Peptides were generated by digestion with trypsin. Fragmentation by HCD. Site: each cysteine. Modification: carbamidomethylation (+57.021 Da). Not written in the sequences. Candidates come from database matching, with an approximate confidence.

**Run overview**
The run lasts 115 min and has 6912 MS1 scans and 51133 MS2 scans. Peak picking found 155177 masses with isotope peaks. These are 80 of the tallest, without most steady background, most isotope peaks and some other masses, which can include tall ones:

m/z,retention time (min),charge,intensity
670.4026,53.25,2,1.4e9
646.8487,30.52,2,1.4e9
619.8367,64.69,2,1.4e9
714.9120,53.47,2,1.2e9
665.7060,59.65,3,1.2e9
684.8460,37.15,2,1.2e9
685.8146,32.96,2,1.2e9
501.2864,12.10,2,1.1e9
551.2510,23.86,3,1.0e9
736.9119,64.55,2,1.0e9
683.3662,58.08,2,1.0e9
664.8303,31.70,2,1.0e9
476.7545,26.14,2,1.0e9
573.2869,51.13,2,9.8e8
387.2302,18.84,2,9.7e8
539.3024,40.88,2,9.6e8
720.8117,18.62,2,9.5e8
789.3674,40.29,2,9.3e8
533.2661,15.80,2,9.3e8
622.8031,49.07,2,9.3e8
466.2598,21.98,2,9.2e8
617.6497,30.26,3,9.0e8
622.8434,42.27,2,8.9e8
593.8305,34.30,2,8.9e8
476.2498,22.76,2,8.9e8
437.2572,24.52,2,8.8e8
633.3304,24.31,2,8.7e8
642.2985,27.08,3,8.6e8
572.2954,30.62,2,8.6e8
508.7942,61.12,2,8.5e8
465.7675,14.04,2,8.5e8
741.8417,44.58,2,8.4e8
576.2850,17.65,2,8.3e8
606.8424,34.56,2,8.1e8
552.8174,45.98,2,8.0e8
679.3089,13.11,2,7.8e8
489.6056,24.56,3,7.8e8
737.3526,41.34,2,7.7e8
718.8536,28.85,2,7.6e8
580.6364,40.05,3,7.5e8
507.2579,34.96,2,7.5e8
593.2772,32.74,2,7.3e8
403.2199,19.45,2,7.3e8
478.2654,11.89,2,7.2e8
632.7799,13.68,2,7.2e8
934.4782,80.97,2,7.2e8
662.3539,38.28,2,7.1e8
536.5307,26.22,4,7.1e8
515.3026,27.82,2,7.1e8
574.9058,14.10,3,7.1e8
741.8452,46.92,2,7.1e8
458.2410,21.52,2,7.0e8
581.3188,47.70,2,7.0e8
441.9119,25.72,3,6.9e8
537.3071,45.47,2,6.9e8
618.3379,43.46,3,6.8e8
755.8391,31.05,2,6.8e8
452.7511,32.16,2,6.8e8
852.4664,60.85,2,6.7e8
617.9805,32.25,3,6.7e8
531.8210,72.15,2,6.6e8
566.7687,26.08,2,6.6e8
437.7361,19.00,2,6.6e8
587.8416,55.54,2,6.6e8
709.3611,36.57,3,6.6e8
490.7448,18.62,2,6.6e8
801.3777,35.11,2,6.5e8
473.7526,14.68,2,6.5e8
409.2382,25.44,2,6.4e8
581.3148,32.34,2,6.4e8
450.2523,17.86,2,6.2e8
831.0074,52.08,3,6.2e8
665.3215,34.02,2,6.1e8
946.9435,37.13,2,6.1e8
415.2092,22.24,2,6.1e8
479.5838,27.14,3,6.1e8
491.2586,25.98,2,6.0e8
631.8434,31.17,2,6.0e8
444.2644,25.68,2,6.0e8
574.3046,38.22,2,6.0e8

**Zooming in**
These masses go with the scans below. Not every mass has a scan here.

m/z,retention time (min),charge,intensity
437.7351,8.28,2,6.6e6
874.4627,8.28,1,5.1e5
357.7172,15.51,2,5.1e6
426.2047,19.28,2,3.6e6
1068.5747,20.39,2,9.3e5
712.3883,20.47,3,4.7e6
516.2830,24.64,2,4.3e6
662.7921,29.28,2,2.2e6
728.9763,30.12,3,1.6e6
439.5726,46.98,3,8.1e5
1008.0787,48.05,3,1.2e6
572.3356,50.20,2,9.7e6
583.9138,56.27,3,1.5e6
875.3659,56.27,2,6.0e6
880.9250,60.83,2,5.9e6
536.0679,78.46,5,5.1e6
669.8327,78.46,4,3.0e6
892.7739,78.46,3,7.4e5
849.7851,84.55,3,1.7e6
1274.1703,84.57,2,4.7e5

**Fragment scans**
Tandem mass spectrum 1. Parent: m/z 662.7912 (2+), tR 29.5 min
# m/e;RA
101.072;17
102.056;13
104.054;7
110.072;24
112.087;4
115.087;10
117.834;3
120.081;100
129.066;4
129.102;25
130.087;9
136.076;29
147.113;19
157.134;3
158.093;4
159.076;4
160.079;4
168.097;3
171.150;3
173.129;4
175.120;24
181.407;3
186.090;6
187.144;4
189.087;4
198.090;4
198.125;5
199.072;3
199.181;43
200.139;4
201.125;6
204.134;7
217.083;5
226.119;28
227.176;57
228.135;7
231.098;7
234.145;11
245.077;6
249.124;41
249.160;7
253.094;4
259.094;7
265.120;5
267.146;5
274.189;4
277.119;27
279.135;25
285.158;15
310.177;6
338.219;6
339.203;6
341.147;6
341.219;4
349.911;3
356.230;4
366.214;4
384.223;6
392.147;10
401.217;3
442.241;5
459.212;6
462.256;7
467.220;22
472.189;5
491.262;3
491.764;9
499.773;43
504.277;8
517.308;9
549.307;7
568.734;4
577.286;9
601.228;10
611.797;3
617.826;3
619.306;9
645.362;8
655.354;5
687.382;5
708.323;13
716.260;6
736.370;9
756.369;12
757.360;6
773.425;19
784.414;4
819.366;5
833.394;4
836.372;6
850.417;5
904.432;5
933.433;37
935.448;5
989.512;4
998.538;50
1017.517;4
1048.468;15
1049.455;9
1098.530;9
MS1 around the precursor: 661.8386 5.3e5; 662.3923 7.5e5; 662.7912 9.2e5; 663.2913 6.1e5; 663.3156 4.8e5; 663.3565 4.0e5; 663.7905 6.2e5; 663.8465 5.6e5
Candidate: FEDPQMDEVSK
Posterior probability: 0.99
Runners-up: none close
Marked peaks: 120.081 Imm-F, 249.124 a2, 933.433 y8, 277.119 b2, 129.102 y1-H2O, 467.220 y8 2+, 147.113 y1, 101.072 Imm-Q, 1048.468 y9, 708.323 y6, 102.056 Imm-E, 234.145 y2, 601.228 internal-PQMDE, 392.147 b3, 577.286 y5, 130.087 y1-NH3, 462.256 y4, 104.054 Imm-M, 836.372 y7, 341.147 internal-DPQ, 472.189 internal-DPQM, 819.366 y7-NH3

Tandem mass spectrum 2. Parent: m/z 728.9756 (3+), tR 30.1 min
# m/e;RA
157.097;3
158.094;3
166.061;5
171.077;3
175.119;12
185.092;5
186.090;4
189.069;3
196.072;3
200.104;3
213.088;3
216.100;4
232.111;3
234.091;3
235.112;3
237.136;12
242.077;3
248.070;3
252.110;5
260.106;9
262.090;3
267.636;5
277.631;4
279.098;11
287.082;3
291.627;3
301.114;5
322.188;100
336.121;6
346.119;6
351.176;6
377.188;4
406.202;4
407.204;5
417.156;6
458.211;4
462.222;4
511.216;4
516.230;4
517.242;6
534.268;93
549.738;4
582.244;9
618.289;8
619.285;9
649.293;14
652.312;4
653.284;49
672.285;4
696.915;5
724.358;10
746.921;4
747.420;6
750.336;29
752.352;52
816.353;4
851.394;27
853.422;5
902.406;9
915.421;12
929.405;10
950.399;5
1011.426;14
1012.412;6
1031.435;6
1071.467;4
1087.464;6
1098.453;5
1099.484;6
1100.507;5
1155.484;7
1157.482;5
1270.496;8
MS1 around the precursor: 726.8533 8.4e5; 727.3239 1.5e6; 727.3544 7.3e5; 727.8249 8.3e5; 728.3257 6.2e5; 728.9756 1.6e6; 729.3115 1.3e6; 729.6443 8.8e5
Candidate: VHNCAAVYDGSCTTDPDFR
Posterior probability: 0.99
Runners-up: none close
Marked peaks: 322.188 y2, 534.268 y4, 752.352 b7, 653.284 b6, 750.336 y6, 851.394 y7, 649.293 y5, 1011.426 y8, 175.119 y1, 915.421 b8, 237.136 b2, 279.098 internal-YD, 724.358 a7, 582.244 b5, 1270.496 y11, 1155.484 y10, 1012.412 b9-H2O, 417.156 internal-NCAA, 517.242 y4-NH3, 351.176 b3, 336.121 internal-YDG, 346.119 internal-NCA, 1087.464 b10, 1098.453 y9, 185.092 internal-DP-CO, 252.110 internal-HN, 1157.482 b11-NH3, 267.636 y4 2+, 511.216 b4, 458.211 b8 2+, 549.738 y9 2+, 291.627 b5 2+, 213.088 internal-DP, 248.070 internal-SC, 158.094 y1-NH3

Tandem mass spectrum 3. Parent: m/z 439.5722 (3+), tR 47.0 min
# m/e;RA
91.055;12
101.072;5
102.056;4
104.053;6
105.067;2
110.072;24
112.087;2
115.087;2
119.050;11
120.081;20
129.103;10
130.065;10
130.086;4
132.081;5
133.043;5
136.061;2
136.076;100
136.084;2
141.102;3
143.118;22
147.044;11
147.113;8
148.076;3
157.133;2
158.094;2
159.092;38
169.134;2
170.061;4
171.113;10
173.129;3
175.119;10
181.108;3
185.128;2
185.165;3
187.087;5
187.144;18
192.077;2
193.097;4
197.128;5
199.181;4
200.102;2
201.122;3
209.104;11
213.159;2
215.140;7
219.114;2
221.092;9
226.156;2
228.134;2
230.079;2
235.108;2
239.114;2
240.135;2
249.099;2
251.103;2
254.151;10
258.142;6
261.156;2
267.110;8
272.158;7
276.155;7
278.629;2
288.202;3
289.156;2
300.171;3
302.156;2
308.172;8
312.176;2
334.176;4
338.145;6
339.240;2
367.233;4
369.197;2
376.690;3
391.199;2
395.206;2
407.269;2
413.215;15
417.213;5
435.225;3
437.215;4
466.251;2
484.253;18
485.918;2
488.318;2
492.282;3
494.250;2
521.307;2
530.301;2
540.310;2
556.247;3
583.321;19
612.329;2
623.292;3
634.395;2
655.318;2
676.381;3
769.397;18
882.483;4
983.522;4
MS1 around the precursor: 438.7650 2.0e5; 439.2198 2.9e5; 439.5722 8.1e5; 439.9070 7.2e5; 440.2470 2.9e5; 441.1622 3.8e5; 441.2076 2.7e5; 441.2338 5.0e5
Candidate: YGLTLWVAHEK
Posterior probability: 0.99
Runners-up: none close
Marked peaks: 136.076 Imm-Y, 159.092 Imm-W, 110.072 Imm-H, 143.118 internal-GL-CO, 583.321 y5, 187.144 internal-LT-CO, 769.397 y6, 484.253 y4, 413.215 y3, 209.104 internal-AH, 171.113 internal-GL, 254.151 internal-GLT-H2O, 129.103 y1-H2O, 221.092 b2, 308.172 internal-VAH, 267.110 internal-HE, 147.113 y1, 276.155 y2, 215.140 internal-LT, 272.158 internal-GLT, 258.142 y2-H2O, 338.145 internal-AHE, 417.213 b4-H2O, 197.128 internal-LT-H2O, 334.176 b3, 882.483 y7, 193.097 a2, 102.056 Imm-E, 130.086 y1-NH3, 437.215 internal-VAHE, 435.225 b4, 376.690 y6-NH3 2+, 181.108 internal-AH-CO, 300.171 internal-LW, 239.114 internal-HE-CO, 249.099 internal-HE-H2O, 530.301 b5-H2O, 395.206 y3-H2O, 494.250 internal-WVAH

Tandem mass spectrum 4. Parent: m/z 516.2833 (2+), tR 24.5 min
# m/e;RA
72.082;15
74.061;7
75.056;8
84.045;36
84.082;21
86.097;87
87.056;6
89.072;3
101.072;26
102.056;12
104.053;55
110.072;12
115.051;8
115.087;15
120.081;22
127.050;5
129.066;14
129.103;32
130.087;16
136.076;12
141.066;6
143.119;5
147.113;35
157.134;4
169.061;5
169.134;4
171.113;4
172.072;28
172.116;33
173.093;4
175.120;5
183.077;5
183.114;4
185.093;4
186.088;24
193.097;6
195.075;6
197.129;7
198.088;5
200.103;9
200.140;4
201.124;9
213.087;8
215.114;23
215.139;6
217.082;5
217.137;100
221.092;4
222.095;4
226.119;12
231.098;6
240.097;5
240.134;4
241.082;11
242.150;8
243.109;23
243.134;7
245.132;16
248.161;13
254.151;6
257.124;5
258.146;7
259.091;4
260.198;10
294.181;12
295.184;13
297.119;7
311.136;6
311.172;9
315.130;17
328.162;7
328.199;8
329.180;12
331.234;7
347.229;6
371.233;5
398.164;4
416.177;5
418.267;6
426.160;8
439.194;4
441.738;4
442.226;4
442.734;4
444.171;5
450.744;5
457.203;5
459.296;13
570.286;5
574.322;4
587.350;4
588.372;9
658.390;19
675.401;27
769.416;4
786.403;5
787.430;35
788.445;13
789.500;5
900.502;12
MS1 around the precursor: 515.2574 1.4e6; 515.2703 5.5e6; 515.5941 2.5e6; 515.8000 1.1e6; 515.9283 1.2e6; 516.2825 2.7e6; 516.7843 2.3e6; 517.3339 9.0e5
Candidate: MLEAQQLAK
Posterior probability: 0.99
Runners-up: none close
Marked peaks: 217.137 a2, 86.097 Imm-L/I, 104.053 Imm-M, 84.045 Imm-E-H2O, 147.113 y1, 787.430 y7, 129.103 y1-H2O, 101.072 Imm-Q, 84.082 Imm-K-NH3, 658.390 y6, 130.087 y1-NH3, 245.132 b2, 459.296 y4, 102.056 Imm-E, 900.502 y8, 294.181 y5 2+, 201.124 y2-NH3, 331.234 y3, 328.162 internal-AQQ, 457.203 internal-EAQQ, 769.416 y7-H2O, 587.350 y5, 200.140 y2-H2O

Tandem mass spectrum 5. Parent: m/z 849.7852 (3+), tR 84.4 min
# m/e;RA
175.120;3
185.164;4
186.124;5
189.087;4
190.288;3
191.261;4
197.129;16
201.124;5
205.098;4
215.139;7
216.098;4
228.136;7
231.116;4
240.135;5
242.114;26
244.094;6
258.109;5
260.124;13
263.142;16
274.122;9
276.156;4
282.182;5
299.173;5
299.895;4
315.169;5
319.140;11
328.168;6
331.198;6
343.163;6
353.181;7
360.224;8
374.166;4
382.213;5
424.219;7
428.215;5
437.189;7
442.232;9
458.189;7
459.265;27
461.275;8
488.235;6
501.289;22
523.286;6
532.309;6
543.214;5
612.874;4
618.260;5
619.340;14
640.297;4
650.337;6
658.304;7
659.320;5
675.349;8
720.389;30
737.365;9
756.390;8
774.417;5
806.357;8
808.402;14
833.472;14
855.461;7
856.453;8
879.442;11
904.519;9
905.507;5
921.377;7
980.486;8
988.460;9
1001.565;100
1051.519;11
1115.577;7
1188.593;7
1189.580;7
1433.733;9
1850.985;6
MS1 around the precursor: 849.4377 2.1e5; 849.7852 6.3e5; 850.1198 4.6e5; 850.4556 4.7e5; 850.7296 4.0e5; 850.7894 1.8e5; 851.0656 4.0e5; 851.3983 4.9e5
Candidate: STAVSINLDDVFGNLPALTSATNVK
Posterior probability: 0.90
Runners-up: none close
Marked peaks: 1001.565 y10, 720.389 y7, 242.114 b3-H2O, 501.289 y10 2+, 619.340 y6, 833.472 y8, 260.124 b3, 319.140 internal-FGN, 461.275 y4, 360.224 y3, 458.189 internal-NLDD, 343.163 internal-NLD, 532.309 y5, 282.182 internal-LPA, 428.215 b5-H2O, 374.166 internal-SATN, 189.087 b2

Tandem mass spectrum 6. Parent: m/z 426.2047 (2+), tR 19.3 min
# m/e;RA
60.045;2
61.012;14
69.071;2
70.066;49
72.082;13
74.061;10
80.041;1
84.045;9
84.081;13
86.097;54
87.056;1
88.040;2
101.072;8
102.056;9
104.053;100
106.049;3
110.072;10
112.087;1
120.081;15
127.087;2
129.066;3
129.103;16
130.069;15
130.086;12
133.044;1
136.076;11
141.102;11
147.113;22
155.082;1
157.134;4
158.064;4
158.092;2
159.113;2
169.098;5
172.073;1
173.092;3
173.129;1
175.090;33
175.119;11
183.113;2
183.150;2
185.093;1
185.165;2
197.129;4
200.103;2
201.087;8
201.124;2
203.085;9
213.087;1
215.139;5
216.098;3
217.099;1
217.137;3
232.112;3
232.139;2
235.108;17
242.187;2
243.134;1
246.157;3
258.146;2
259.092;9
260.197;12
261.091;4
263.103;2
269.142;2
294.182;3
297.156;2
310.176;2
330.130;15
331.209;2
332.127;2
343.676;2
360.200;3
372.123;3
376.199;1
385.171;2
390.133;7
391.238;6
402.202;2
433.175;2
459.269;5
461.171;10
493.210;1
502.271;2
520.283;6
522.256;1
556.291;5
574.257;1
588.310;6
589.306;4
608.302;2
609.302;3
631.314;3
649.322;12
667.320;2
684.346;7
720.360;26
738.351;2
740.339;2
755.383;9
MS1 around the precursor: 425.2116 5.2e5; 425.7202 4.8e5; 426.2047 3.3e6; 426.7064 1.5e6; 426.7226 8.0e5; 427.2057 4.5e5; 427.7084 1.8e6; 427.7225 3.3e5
Candidate: MAEEMIK
Posterior probability: 0.99
Runners-up: none close
Marked peaks: 104.053 Imm-M, 86.097 Imm-L/I, 175.090 a2, 720.360 y6, 147.113 y1, 129.103 y1-H2O, 330.130 internal-AEE, 84.081 Imm-K-NH3, 260.197 y2, 130.086 y1-NH3, 649.322 y5, 461.171 b4, 203.085 b2, 259.092 internal-EE, 84.045 Imm-E-H2O, 102.056 Imm-E, 201.087 internal-AE, 390.133 internal-EEM, 391.238 y3, 520.283 y4, 261.091 internal-EM, 173.092 internal-AE-CO, 372.123 internal-EEM-H2O, 631.314 y5-H2O, 433.175 a4, 502.271 y4-H2O, 332.127 b3, 242.187 y2-H2O

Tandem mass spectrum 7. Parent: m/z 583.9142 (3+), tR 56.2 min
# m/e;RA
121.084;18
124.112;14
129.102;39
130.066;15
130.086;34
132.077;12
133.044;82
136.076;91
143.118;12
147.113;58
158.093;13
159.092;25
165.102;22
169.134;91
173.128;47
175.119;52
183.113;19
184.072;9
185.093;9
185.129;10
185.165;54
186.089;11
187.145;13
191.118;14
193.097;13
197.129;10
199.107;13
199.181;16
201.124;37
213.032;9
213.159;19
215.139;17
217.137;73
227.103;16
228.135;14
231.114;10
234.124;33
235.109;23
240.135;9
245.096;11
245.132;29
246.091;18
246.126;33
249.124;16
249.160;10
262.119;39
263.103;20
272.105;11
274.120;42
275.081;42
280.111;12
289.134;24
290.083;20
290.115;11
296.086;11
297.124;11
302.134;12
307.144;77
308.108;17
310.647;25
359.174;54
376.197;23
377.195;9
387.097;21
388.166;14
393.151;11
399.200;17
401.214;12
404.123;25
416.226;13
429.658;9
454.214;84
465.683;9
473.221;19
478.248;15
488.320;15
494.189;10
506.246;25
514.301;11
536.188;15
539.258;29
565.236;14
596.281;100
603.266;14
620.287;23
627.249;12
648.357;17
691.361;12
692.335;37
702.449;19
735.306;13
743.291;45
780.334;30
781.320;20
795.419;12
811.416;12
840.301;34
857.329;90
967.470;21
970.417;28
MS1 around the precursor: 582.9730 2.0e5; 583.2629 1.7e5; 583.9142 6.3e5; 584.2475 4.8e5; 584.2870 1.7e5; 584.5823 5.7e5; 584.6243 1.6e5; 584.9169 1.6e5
Candidate: LMNFNCLNCEFCK
Posterior probability: 0.99
Runners-up: none close
Marked peaks: 857.329 y6, 454.214 y3, 133.044 Imm-C(cam), 307.144 y2, 217.137 a2, 147.113 y1, 359.174 b3, 743.291 y5, 129.102 y1-H2O, 130.086 y1-NH3, 840.301 y6-NH3, 245.132 b2, 970.417 y7, 404.123 internal-NCE, 506.246 b4, 289.134 y2-H2O, 620.287 b5, 478.248 a4, 603.266 b5-NH3, 388.166 internal-NCL, 290.115 y2-NH3

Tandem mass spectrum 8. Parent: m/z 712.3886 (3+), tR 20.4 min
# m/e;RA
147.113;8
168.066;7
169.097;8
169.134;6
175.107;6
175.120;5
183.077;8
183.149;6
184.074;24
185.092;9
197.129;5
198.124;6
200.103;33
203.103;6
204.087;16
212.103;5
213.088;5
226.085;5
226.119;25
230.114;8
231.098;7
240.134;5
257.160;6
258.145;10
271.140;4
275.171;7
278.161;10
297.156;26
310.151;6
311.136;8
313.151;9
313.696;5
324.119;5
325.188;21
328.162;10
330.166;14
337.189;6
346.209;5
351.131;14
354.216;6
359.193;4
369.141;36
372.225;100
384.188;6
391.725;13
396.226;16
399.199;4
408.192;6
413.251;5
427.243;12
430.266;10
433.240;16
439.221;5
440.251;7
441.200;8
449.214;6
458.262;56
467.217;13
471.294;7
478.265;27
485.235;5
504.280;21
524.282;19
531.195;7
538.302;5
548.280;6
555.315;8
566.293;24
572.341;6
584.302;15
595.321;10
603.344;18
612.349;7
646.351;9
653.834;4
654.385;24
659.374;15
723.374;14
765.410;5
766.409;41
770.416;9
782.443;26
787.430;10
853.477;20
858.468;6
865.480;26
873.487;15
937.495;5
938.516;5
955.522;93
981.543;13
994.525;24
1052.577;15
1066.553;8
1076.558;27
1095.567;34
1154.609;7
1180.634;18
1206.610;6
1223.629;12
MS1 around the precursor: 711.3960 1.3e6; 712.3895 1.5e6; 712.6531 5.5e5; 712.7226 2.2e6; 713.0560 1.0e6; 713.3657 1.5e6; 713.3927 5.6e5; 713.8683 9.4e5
Candidate: KTEVPVQAQAQPAQSTVPQK
Posterior probability: 0.99
Runners-up: none close
Marked peaks: 372.225 y3, 955.522 y9, 458.262 b4, 478.265 y9 2+, 297.156 internal-AQP, 782.443 b7, 654.385 b6, 325.188 internal-PVQ, 853.477 b8, 524.282 internal-PVQAQ, 1180.634 b11, 396.226 internal-PVQA, 659.374 y6, 584.302 internal-PAQSTV, 1052.577 b10, 330.166 internal-TEV, 981.543 b9, 391.725 b7 2+, 427.243 b8 2+, 595.321 internal-PVQAQA, 787.430 y7, 258.145 y2-NH3, 278.161 b5 2+, 328.162 internal-QAQ, 430.266 a4, 555.315 b5, 147.113 y1, 1066.553 y10-NH3, 471.294 y4, 275.171 y2, 1154.609 y11, 440.251 b4-H2O, 858.468 y8, 572.341 y5, 257.160 y2-H2O, 354.216 y3-H2O, 384.188 internal-PAQS, 765.410 b7-NH3, 485.235 internal-PAQST, 271.140 internal-AQA, 359.193 b3, 399.199 internal-QAQA
Another precursor seems to contribute: TTQTEVYVASAQK (2+, m/z 713.37): 203.103 b2, 346.209 y3, 433.240 y4, 504.280 y5, 603.344 y6, 766.409 y7, 865.480 y8, 994.525 y9, 1095.567 y10, 1223.629 y11

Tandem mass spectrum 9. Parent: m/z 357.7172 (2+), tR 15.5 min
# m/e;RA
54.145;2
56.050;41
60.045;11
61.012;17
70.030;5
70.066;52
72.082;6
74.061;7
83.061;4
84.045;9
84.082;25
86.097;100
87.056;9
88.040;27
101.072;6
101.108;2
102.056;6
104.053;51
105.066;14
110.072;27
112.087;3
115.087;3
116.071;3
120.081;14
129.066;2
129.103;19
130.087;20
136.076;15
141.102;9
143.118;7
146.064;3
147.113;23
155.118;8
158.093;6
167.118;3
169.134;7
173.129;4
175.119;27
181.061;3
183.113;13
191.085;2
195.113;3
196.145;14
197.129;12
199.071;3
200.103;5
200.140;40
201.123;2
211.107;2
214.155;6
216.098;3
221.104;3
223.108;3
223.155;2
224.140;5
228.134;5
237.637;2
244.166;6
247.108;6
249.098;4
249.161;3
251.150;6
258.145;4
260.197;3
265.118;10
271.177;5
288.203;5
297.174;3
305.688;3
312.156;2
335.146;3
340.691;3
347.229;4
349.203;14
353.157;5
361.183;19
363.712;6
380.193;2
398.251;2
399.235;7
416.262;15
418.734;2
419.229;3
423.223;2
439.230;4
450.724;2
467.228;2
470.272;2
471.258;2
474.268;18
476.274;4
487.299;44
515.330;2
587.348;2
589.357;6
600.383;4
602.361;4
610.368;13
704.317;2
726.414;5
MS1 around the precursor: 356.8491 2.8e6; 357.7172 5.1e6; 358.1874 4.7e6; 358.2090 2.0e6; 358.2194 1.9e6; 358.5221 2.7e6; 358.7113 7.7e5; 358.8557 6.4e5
Candidate: NLALAGR
Posterior probability: 0.55
Runners-up: none close
Marked peaks: 86.097 Imm-L/I, 487.299 y5, 200.140 a2, 175.119 y1, 416.262 y4, 349.203 p-NH3 2+, 87.056 a1, 399.235 y4-NH3, 158.093 y1-NH3, 271.177 a3, 228.134 b2, 600.383 y6, 112.087 Imm-R-NH3, 470.272 y5-NH3, 211.107 b2-NH3, 398.251 y4-H2O

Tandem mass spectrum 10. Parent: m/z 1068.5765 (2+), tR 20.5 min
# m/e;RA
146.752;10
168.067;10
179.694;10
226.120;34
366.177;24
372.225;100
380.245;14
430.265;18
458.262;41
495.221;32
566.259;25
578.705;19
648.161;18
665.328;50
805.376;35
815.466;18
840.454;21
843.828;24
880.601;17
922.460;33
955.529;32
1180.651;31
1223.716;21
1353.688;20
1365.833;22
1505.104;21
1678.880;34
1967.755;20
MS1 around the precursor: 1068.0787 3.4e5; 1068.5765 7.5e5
Candidate: KTEVPVQAQAQPAQSTVPQK picked at isotope +1
Posterior probability: 0.45
Runners-up: KTEVPVQAQ[+0.9840]AQPAQSTVPQK (confidence 0.05)
Deamidation and a 13C precursor both add about 1 Da.
Marked peaks for the first candidate: 372.225 y3, 458.262 b4, 955.529 y9, 1180.651 b11, 840.454 y8-H2O, 1353.688 y13, 430.265 a4

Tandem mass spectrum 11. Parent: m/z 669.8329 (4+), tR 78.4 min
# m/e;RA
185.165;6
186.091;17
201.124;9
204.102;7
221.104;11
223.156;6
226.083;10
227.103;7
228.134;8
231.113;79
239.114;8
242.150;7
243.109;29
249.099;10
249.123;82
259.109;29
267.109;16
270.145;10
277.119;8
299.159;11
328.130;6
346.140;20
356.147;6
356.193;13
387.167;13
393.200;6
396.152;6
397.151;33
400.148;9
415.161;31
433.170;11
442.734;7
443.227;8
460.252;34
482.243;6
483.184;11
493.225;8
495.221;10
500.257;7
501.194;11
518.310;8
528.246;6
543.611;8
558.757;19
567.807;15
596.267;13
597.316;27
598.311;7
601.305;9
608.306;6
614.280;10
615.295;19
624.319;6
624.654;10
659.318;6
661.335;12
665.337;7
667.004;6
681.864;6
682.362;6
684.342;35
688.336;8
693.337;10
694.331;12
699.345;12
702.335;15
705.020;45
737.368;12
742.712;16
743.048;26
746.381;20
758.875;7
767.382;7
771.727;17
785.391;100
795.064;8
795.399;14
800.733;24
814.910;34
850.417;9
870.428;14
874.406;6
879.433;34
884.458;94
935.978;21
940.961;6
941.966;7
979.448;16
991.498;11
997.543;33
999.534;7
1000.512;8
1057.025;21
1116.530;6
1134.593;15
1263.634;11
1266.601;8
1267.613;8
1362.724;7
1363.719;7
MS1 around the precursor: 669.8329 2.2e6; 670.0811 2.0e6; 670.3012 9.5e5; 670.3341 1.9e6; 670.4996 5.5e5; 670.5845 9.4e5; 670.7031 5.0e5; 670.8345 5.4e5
Candidate: EFSSINQIEHEVEHLVTSHGLDR
Posterior probability: 0.99
Runners-up: none close
Marked peaks: 785.391 y7, 884.458 y8, 249.123 a2, 705.020 y18 3+, 684.342 y6, 879.433 y15 2+, 460.252 y4, 814.910 y14 2+, 997.543 y9, 259.109 b2-H2O, 243.109 internal-NQ, 597.316 y5, 743.048 y19 3+ iso1, 800.733 y21 3+, 935.978 y16 2+, 1057.025 y18 2+, 746.381 y13 2+, 346.140 b3-H2O, 771.727 y20 3+, 267.109 internal-EH, 742.712 y19 3+, 1134.593 y10, 567.807 y10 2+, 870.428 y15-H2O 2+, 356.193 internal-INQ, 737.368 y13-H2O 2+, 991.498 y17-NH3 2+, 299.159 y5 2+, 1263.634 y11, 433.170 b4-H2O, 624.654 y16 3+ iso1, 249.099 internal-EH-H2O, 495.221 internal-EHEV, 201.124 internal-SI, 277.119 b2, 239.114 internal-EH-CO, 443.227 y4-NH3, 543.611 y14 3+, 228.134 internal-IN, 1363.719 y12 iso1, 1362.724 y12, 767.382 y7-H2O, 442.734 y8 2+, 242.150 internal-QI, 624.319 y16 3+, 667.004 y17 3+, 393.200 y7 2+, 682.362 y12 2+ iso1, 396.152 internal-EHE, 681.864 y12 2+

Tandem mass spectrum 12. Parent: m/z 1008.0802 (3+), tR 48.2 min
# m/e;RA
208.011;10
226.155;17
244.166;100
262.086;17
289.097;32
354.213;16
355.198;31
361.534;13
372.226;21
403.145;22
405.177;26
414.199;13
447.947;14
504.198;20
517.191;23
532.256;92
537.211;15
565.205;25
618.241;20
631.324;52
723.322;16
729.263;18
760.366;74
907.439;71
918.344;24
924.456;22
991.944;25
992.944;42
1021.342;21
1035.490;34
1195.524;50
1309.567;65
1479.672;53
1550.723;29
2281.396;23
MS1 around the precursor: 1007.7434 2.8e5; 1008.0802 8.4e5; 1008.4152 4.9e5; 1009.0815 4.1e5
Candidate: NSDEATCTCPDGYAGLNCQFEVCQPK picked at isotope +1
Posterior probability: 0.99
Runners-up: none close
Marked peaks: 244.166 y2, 532.256 y4, 760.366 y6, 907.439 y7, 1309.567 y10, 1479.672 y12, 631.324 y5, 1195.524 y9, 1035.490 y8, 289.097 internal-CQ, 355.198 y3-NH3, 1550.723 y13, 405.177 internal-QFE, 565.205 internal-CQFE, 991.944 y17 2+, 517.191 b5, 403.145 internal-SDEA, 372.226 y3, 1021.342 b9-H2O, 618.241 b6, 262.086 internal-TC, 226.155 y2-H2O, 354.213 y3-H2O

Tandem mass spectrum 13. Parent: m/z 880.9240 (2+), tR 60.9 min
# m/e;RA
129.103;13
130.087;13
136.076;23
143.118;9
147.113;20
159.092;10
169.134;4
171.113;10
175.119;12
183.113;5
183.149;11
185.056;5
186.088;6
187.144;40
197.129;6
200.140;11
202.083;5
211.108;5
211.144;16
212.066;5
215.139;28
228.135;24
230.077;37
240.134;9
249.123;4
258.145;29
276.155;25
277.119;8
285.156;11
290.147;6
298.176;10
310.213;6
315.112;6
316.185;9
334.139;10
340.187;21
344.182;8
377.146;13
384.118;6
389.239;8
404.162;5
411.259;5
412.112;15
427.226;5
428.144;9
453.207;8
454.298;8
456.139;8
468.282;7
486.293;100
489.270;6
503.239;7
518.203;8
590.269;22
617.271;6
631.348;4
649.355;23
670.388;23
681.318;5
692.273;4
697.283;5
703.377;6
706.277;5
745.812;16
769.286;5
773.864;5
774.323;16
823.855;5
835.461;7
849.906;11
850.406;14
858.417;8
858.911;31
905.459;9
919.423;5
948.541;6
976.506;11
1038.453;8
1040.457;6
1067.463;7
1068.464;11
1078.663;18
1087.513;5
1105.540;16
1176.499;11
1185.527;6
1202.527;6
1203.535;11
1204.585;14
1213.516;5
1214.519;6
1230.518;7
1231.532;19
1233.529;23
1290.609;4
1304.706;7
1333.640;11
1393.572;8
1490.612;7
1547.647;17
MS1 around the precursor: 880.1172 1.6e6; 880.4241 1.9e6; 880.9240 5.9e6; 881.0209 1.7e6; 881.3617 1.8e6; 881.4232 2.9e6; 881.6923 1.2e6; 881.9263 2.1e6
Candidate: LSPEDIERMINDAEK picked at isotope +1
Posterior probability: 0.65
Runners-up: LSPEDIERMIN[+0.9840]DAEK (confidence 0.05)
Deamidation and a 13C precursor both add about 1 Da.
Marked peaks for the first candidate: 258.145 y2-H2O, 276.155 y2, 147.113 y1, 1105.540 y9, 129.103 y1-H2O, 130.087 y1-NH3, 1333.640 y11, 298.176 b3, 183.113 b2-H2O, 1087.513 y9-H2O

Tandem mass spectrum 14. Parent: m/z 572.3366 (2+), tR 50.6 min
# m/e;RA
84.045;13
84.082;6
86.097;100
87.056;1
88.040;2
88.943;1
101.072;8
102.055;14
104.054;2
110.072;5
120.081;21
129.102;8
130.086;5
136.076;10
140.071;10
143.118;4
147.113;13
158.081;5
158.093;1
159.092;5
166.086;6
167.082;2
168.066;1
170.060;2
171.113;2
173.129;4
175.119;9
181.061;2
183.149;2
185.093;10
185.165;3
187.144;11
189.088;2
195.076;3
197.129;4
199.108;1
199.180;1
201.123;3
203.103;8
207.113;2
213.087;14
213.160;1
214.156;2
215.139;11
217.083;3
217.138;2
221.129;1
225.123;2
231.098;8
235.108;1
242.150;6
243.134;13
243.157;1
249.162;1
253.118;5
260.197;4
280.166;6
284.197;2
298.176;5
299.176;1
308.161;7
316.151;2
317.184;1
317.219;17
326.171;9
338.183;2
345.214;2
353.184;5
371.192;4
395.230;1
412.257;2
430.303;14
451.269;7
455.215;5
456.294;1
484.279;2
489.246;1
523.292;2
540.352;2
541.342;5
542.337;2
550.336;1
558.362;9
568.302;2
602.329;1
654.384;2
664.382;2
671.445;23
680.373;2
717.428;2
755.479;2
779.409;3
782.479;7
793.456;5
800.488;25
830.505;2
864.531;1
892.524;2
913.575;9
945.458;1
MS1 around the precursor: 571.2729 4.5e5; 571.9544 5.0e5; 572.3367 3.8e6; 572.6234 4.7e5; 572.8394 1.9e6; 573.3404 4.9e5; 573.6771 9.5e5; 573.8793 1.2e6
Candidate: ETIELQIGLK
Posterior probability: 0.99
Runners-up: none close
Marked peaks: 86.097 Imm-L/I, 800.488 y7, 671.445 y6, 317.219 y3, 213.087 b2-H2O, 430.303 y4, 102.055 a1, 243.134 internal-IE, 147.113 y1, 84.045 Imm-E-H2O, 187.144 internal-TI-CO, 215.139 internal-TI, 326.171 b3-H2O, 913.575 y8, 558.362 y5, 129.102 y1-H2O, 203.103 a2, 231.098 b2, 101.072 Imm-Q, 782.479 y7-H2O, 242.150 internal-LQ, 84.082 Imm-K-NH3, 130.086 y1-NH3, 455.215 b4-H2O, 353.184 internal-ELQ-H2O, 371.192 internal-ELQ, 143.118 internal-IG-CO, 260.197 y2, 197.129 internal-TI-H2O, 171.113 internal-IG, 225.123 internal-IE-H2O, 412.257 internal-LQIG, 214.156 internal-LQ-CO, 484.279 internal-IELQ, 568.302 b5-H2O, 284.197 internal-IGL

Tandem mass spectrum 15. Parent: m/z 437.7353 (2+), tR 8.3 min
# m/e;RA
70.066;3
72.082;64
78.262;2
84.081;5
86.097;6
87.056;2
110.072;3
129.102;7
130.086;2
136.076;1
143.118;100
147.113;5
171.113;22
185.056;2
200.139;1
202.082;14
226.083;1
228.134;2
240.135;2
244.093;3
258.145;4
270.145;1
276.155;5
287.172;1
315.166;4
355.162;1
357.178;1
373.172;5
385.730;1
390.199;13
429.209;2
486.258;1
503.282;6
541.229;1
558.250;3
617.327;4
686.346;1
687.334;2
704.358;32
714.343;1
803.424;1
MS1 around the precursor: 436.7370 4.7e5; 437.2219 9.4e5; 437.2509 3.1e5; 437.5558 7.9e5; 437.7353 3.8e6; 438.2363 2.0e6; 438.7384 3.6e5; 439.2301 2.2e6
Candidate: AVSNINEK
Posterior probability: 0.99
Runners-up: none close
Marked peaks: 143.118 a2, 72.082 Imm-V, 704.358 y6, 171.113 b2, 202.082 internal-SN, 390.199 y3, 129.102 y1-H2O, 86.097 Imm-L/I, 503.282 y4, 373.172 y3-NH3, 84.081 Imm-K-NH3, 276.155 y2, 147.113 y1, 258.145 b3, 315.166 internal-SNI, 617.327 y5, 244.093 internal-NE, 228.134 internal-NI, 687.334 y6-NH3, 429.209 internal-SNIN, 87.056 Imm-N, 130.086 y1-NH3, 240.135 b3-H2O, 355.162 b4-NH3, 357.178 internal-INE, 200.139 internal-NI-CO, 803.424 y7, 226.083 internal-NE-H2O, 486.258 y4-NH3, 686.346 y6-H2O

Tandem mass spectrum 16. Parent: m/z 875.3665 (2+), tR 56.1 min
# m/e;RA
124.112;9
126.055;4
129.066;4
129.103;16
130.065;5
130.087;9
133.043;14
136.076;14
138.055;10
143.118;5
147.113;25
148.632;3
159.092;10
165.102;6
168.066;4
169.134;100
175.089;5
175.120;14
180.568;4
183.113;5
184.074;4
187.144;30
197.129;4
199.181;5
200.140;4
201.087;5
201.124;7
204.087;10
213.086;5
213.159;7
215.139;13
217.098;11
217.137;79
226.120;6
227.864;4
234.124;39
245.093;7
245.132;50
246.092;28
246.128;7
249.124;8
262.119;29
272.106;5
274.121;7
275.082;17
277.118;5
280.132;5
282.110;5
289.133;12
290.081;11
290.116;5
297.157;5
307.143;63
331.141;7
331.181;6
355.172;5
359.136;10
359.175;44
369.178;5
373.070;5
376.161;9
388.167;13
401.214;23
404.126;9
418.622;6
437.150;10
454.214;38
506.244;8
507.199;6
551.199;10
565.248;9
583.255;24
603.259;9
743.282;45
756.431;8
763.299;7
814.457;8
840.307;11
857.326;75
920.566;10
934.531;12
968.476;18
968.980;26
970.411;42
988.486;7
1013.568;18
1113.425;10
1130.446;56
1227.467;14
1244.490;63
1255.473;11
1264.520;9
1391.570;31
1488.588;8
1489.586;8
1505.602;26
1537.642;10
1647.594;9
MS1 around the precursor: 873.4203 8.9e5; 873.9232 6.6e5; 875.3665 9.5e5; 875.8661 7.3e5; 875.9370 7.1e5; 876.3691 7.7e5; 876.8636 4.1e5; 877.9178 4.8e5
Same neutral mass as scan 7, at another charge and at about the same time. Shared peaks include scan 7's b3, b4, y1, y2, y3, y5, y6 and y7.
Candidate: LMNFNCLNCEFCK
Posterior probability: 0.99
Runners-up: none close
Marked peaks: 217.137 a2, 857.326 y6, 307.143 y2, 1244.490 y9, 1130.446 y8, 245.132 b2, 743.282 y5, 359.175 b3, 970.411 y7, 234.124 internal-NF-CO, 454.214 y3, 1391.570 y10, 262.119 internal-NF, 246.092 internal-MN, 1505.602 y11, 147.113 y1, 583.255 y4, 275.082 internal-NC, 129.103 y1-H2O, 133.043 Imm-C(cam), 1227.467 y9-NH3, 388.167 internal-NCL, 289.133 y2-H2O, 840.307 y6-NH3, 290.081 internal-CE, 1113.425 y8-NH3, 437.150 internal-CEF, 603.259 b5-NH3, 404.126 internal-NCE, 130.087 y1-NH3, 376.161 internal-NFN, 565.248 y4-H2O, 1489.586 y11-NH3 iso1, 1488.588 y11-NH3, 249.124 internal-EF-CO, 506.244 b4, 274.121 internal-CL, 763.299 b6-NH3, 246.128 internal-CL-CO, 331.181 a3, 290.116 y2-NH3, 277.118 internal-EF

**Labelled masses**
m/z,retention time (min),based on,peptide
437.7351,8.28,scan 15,AVSNINEK
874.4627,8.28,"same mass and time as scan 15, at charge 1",AVSNINEK
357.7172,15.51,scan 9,NLALAGR (uncertain)
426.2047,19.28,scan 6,MAEEMIK
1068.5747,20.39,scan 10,KTEVPVQAQAQPAQSTVPQK picked at isotope +1 (only a guess)
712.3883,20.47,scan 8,KTEVPVQAQAQPAQSTVPQK
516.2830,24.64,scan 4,MLEAQQLAK
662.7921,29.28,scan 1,FEDPQMDEVSK
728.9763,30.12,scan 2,VHNCAAVYDGSCTTDPDFR
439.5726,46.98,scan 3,YGLTLWVAHEK
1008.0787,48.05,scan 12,NSDEATCTCPDGYAGLNCQFEVCQPK picked at isotope +1
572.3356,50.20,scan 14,ETIELQIGLK
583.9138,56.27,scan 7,LMNFNCLNCEFCK
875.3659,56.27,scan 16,LMNFNCLNCEFCK
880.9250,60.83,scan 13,LSPEDIERMINDAEK picked at isotope +1 (uncertain)
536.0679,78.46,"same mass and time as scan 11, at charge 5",EFSSINQIEHEVEHLVTSHGLDR
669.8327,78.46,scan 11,EFSSINQIEHEVEHLVTSHGLDR
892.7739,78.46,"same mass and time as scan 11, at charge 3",EFSSINQIEHEVEHLVTSHGLDR
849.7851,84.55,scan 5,STAVSINLDDVFGNLPALTSATNVK
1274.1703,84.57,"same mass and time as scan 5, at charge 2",STAVSINLDDVFGNLPALTSATNVK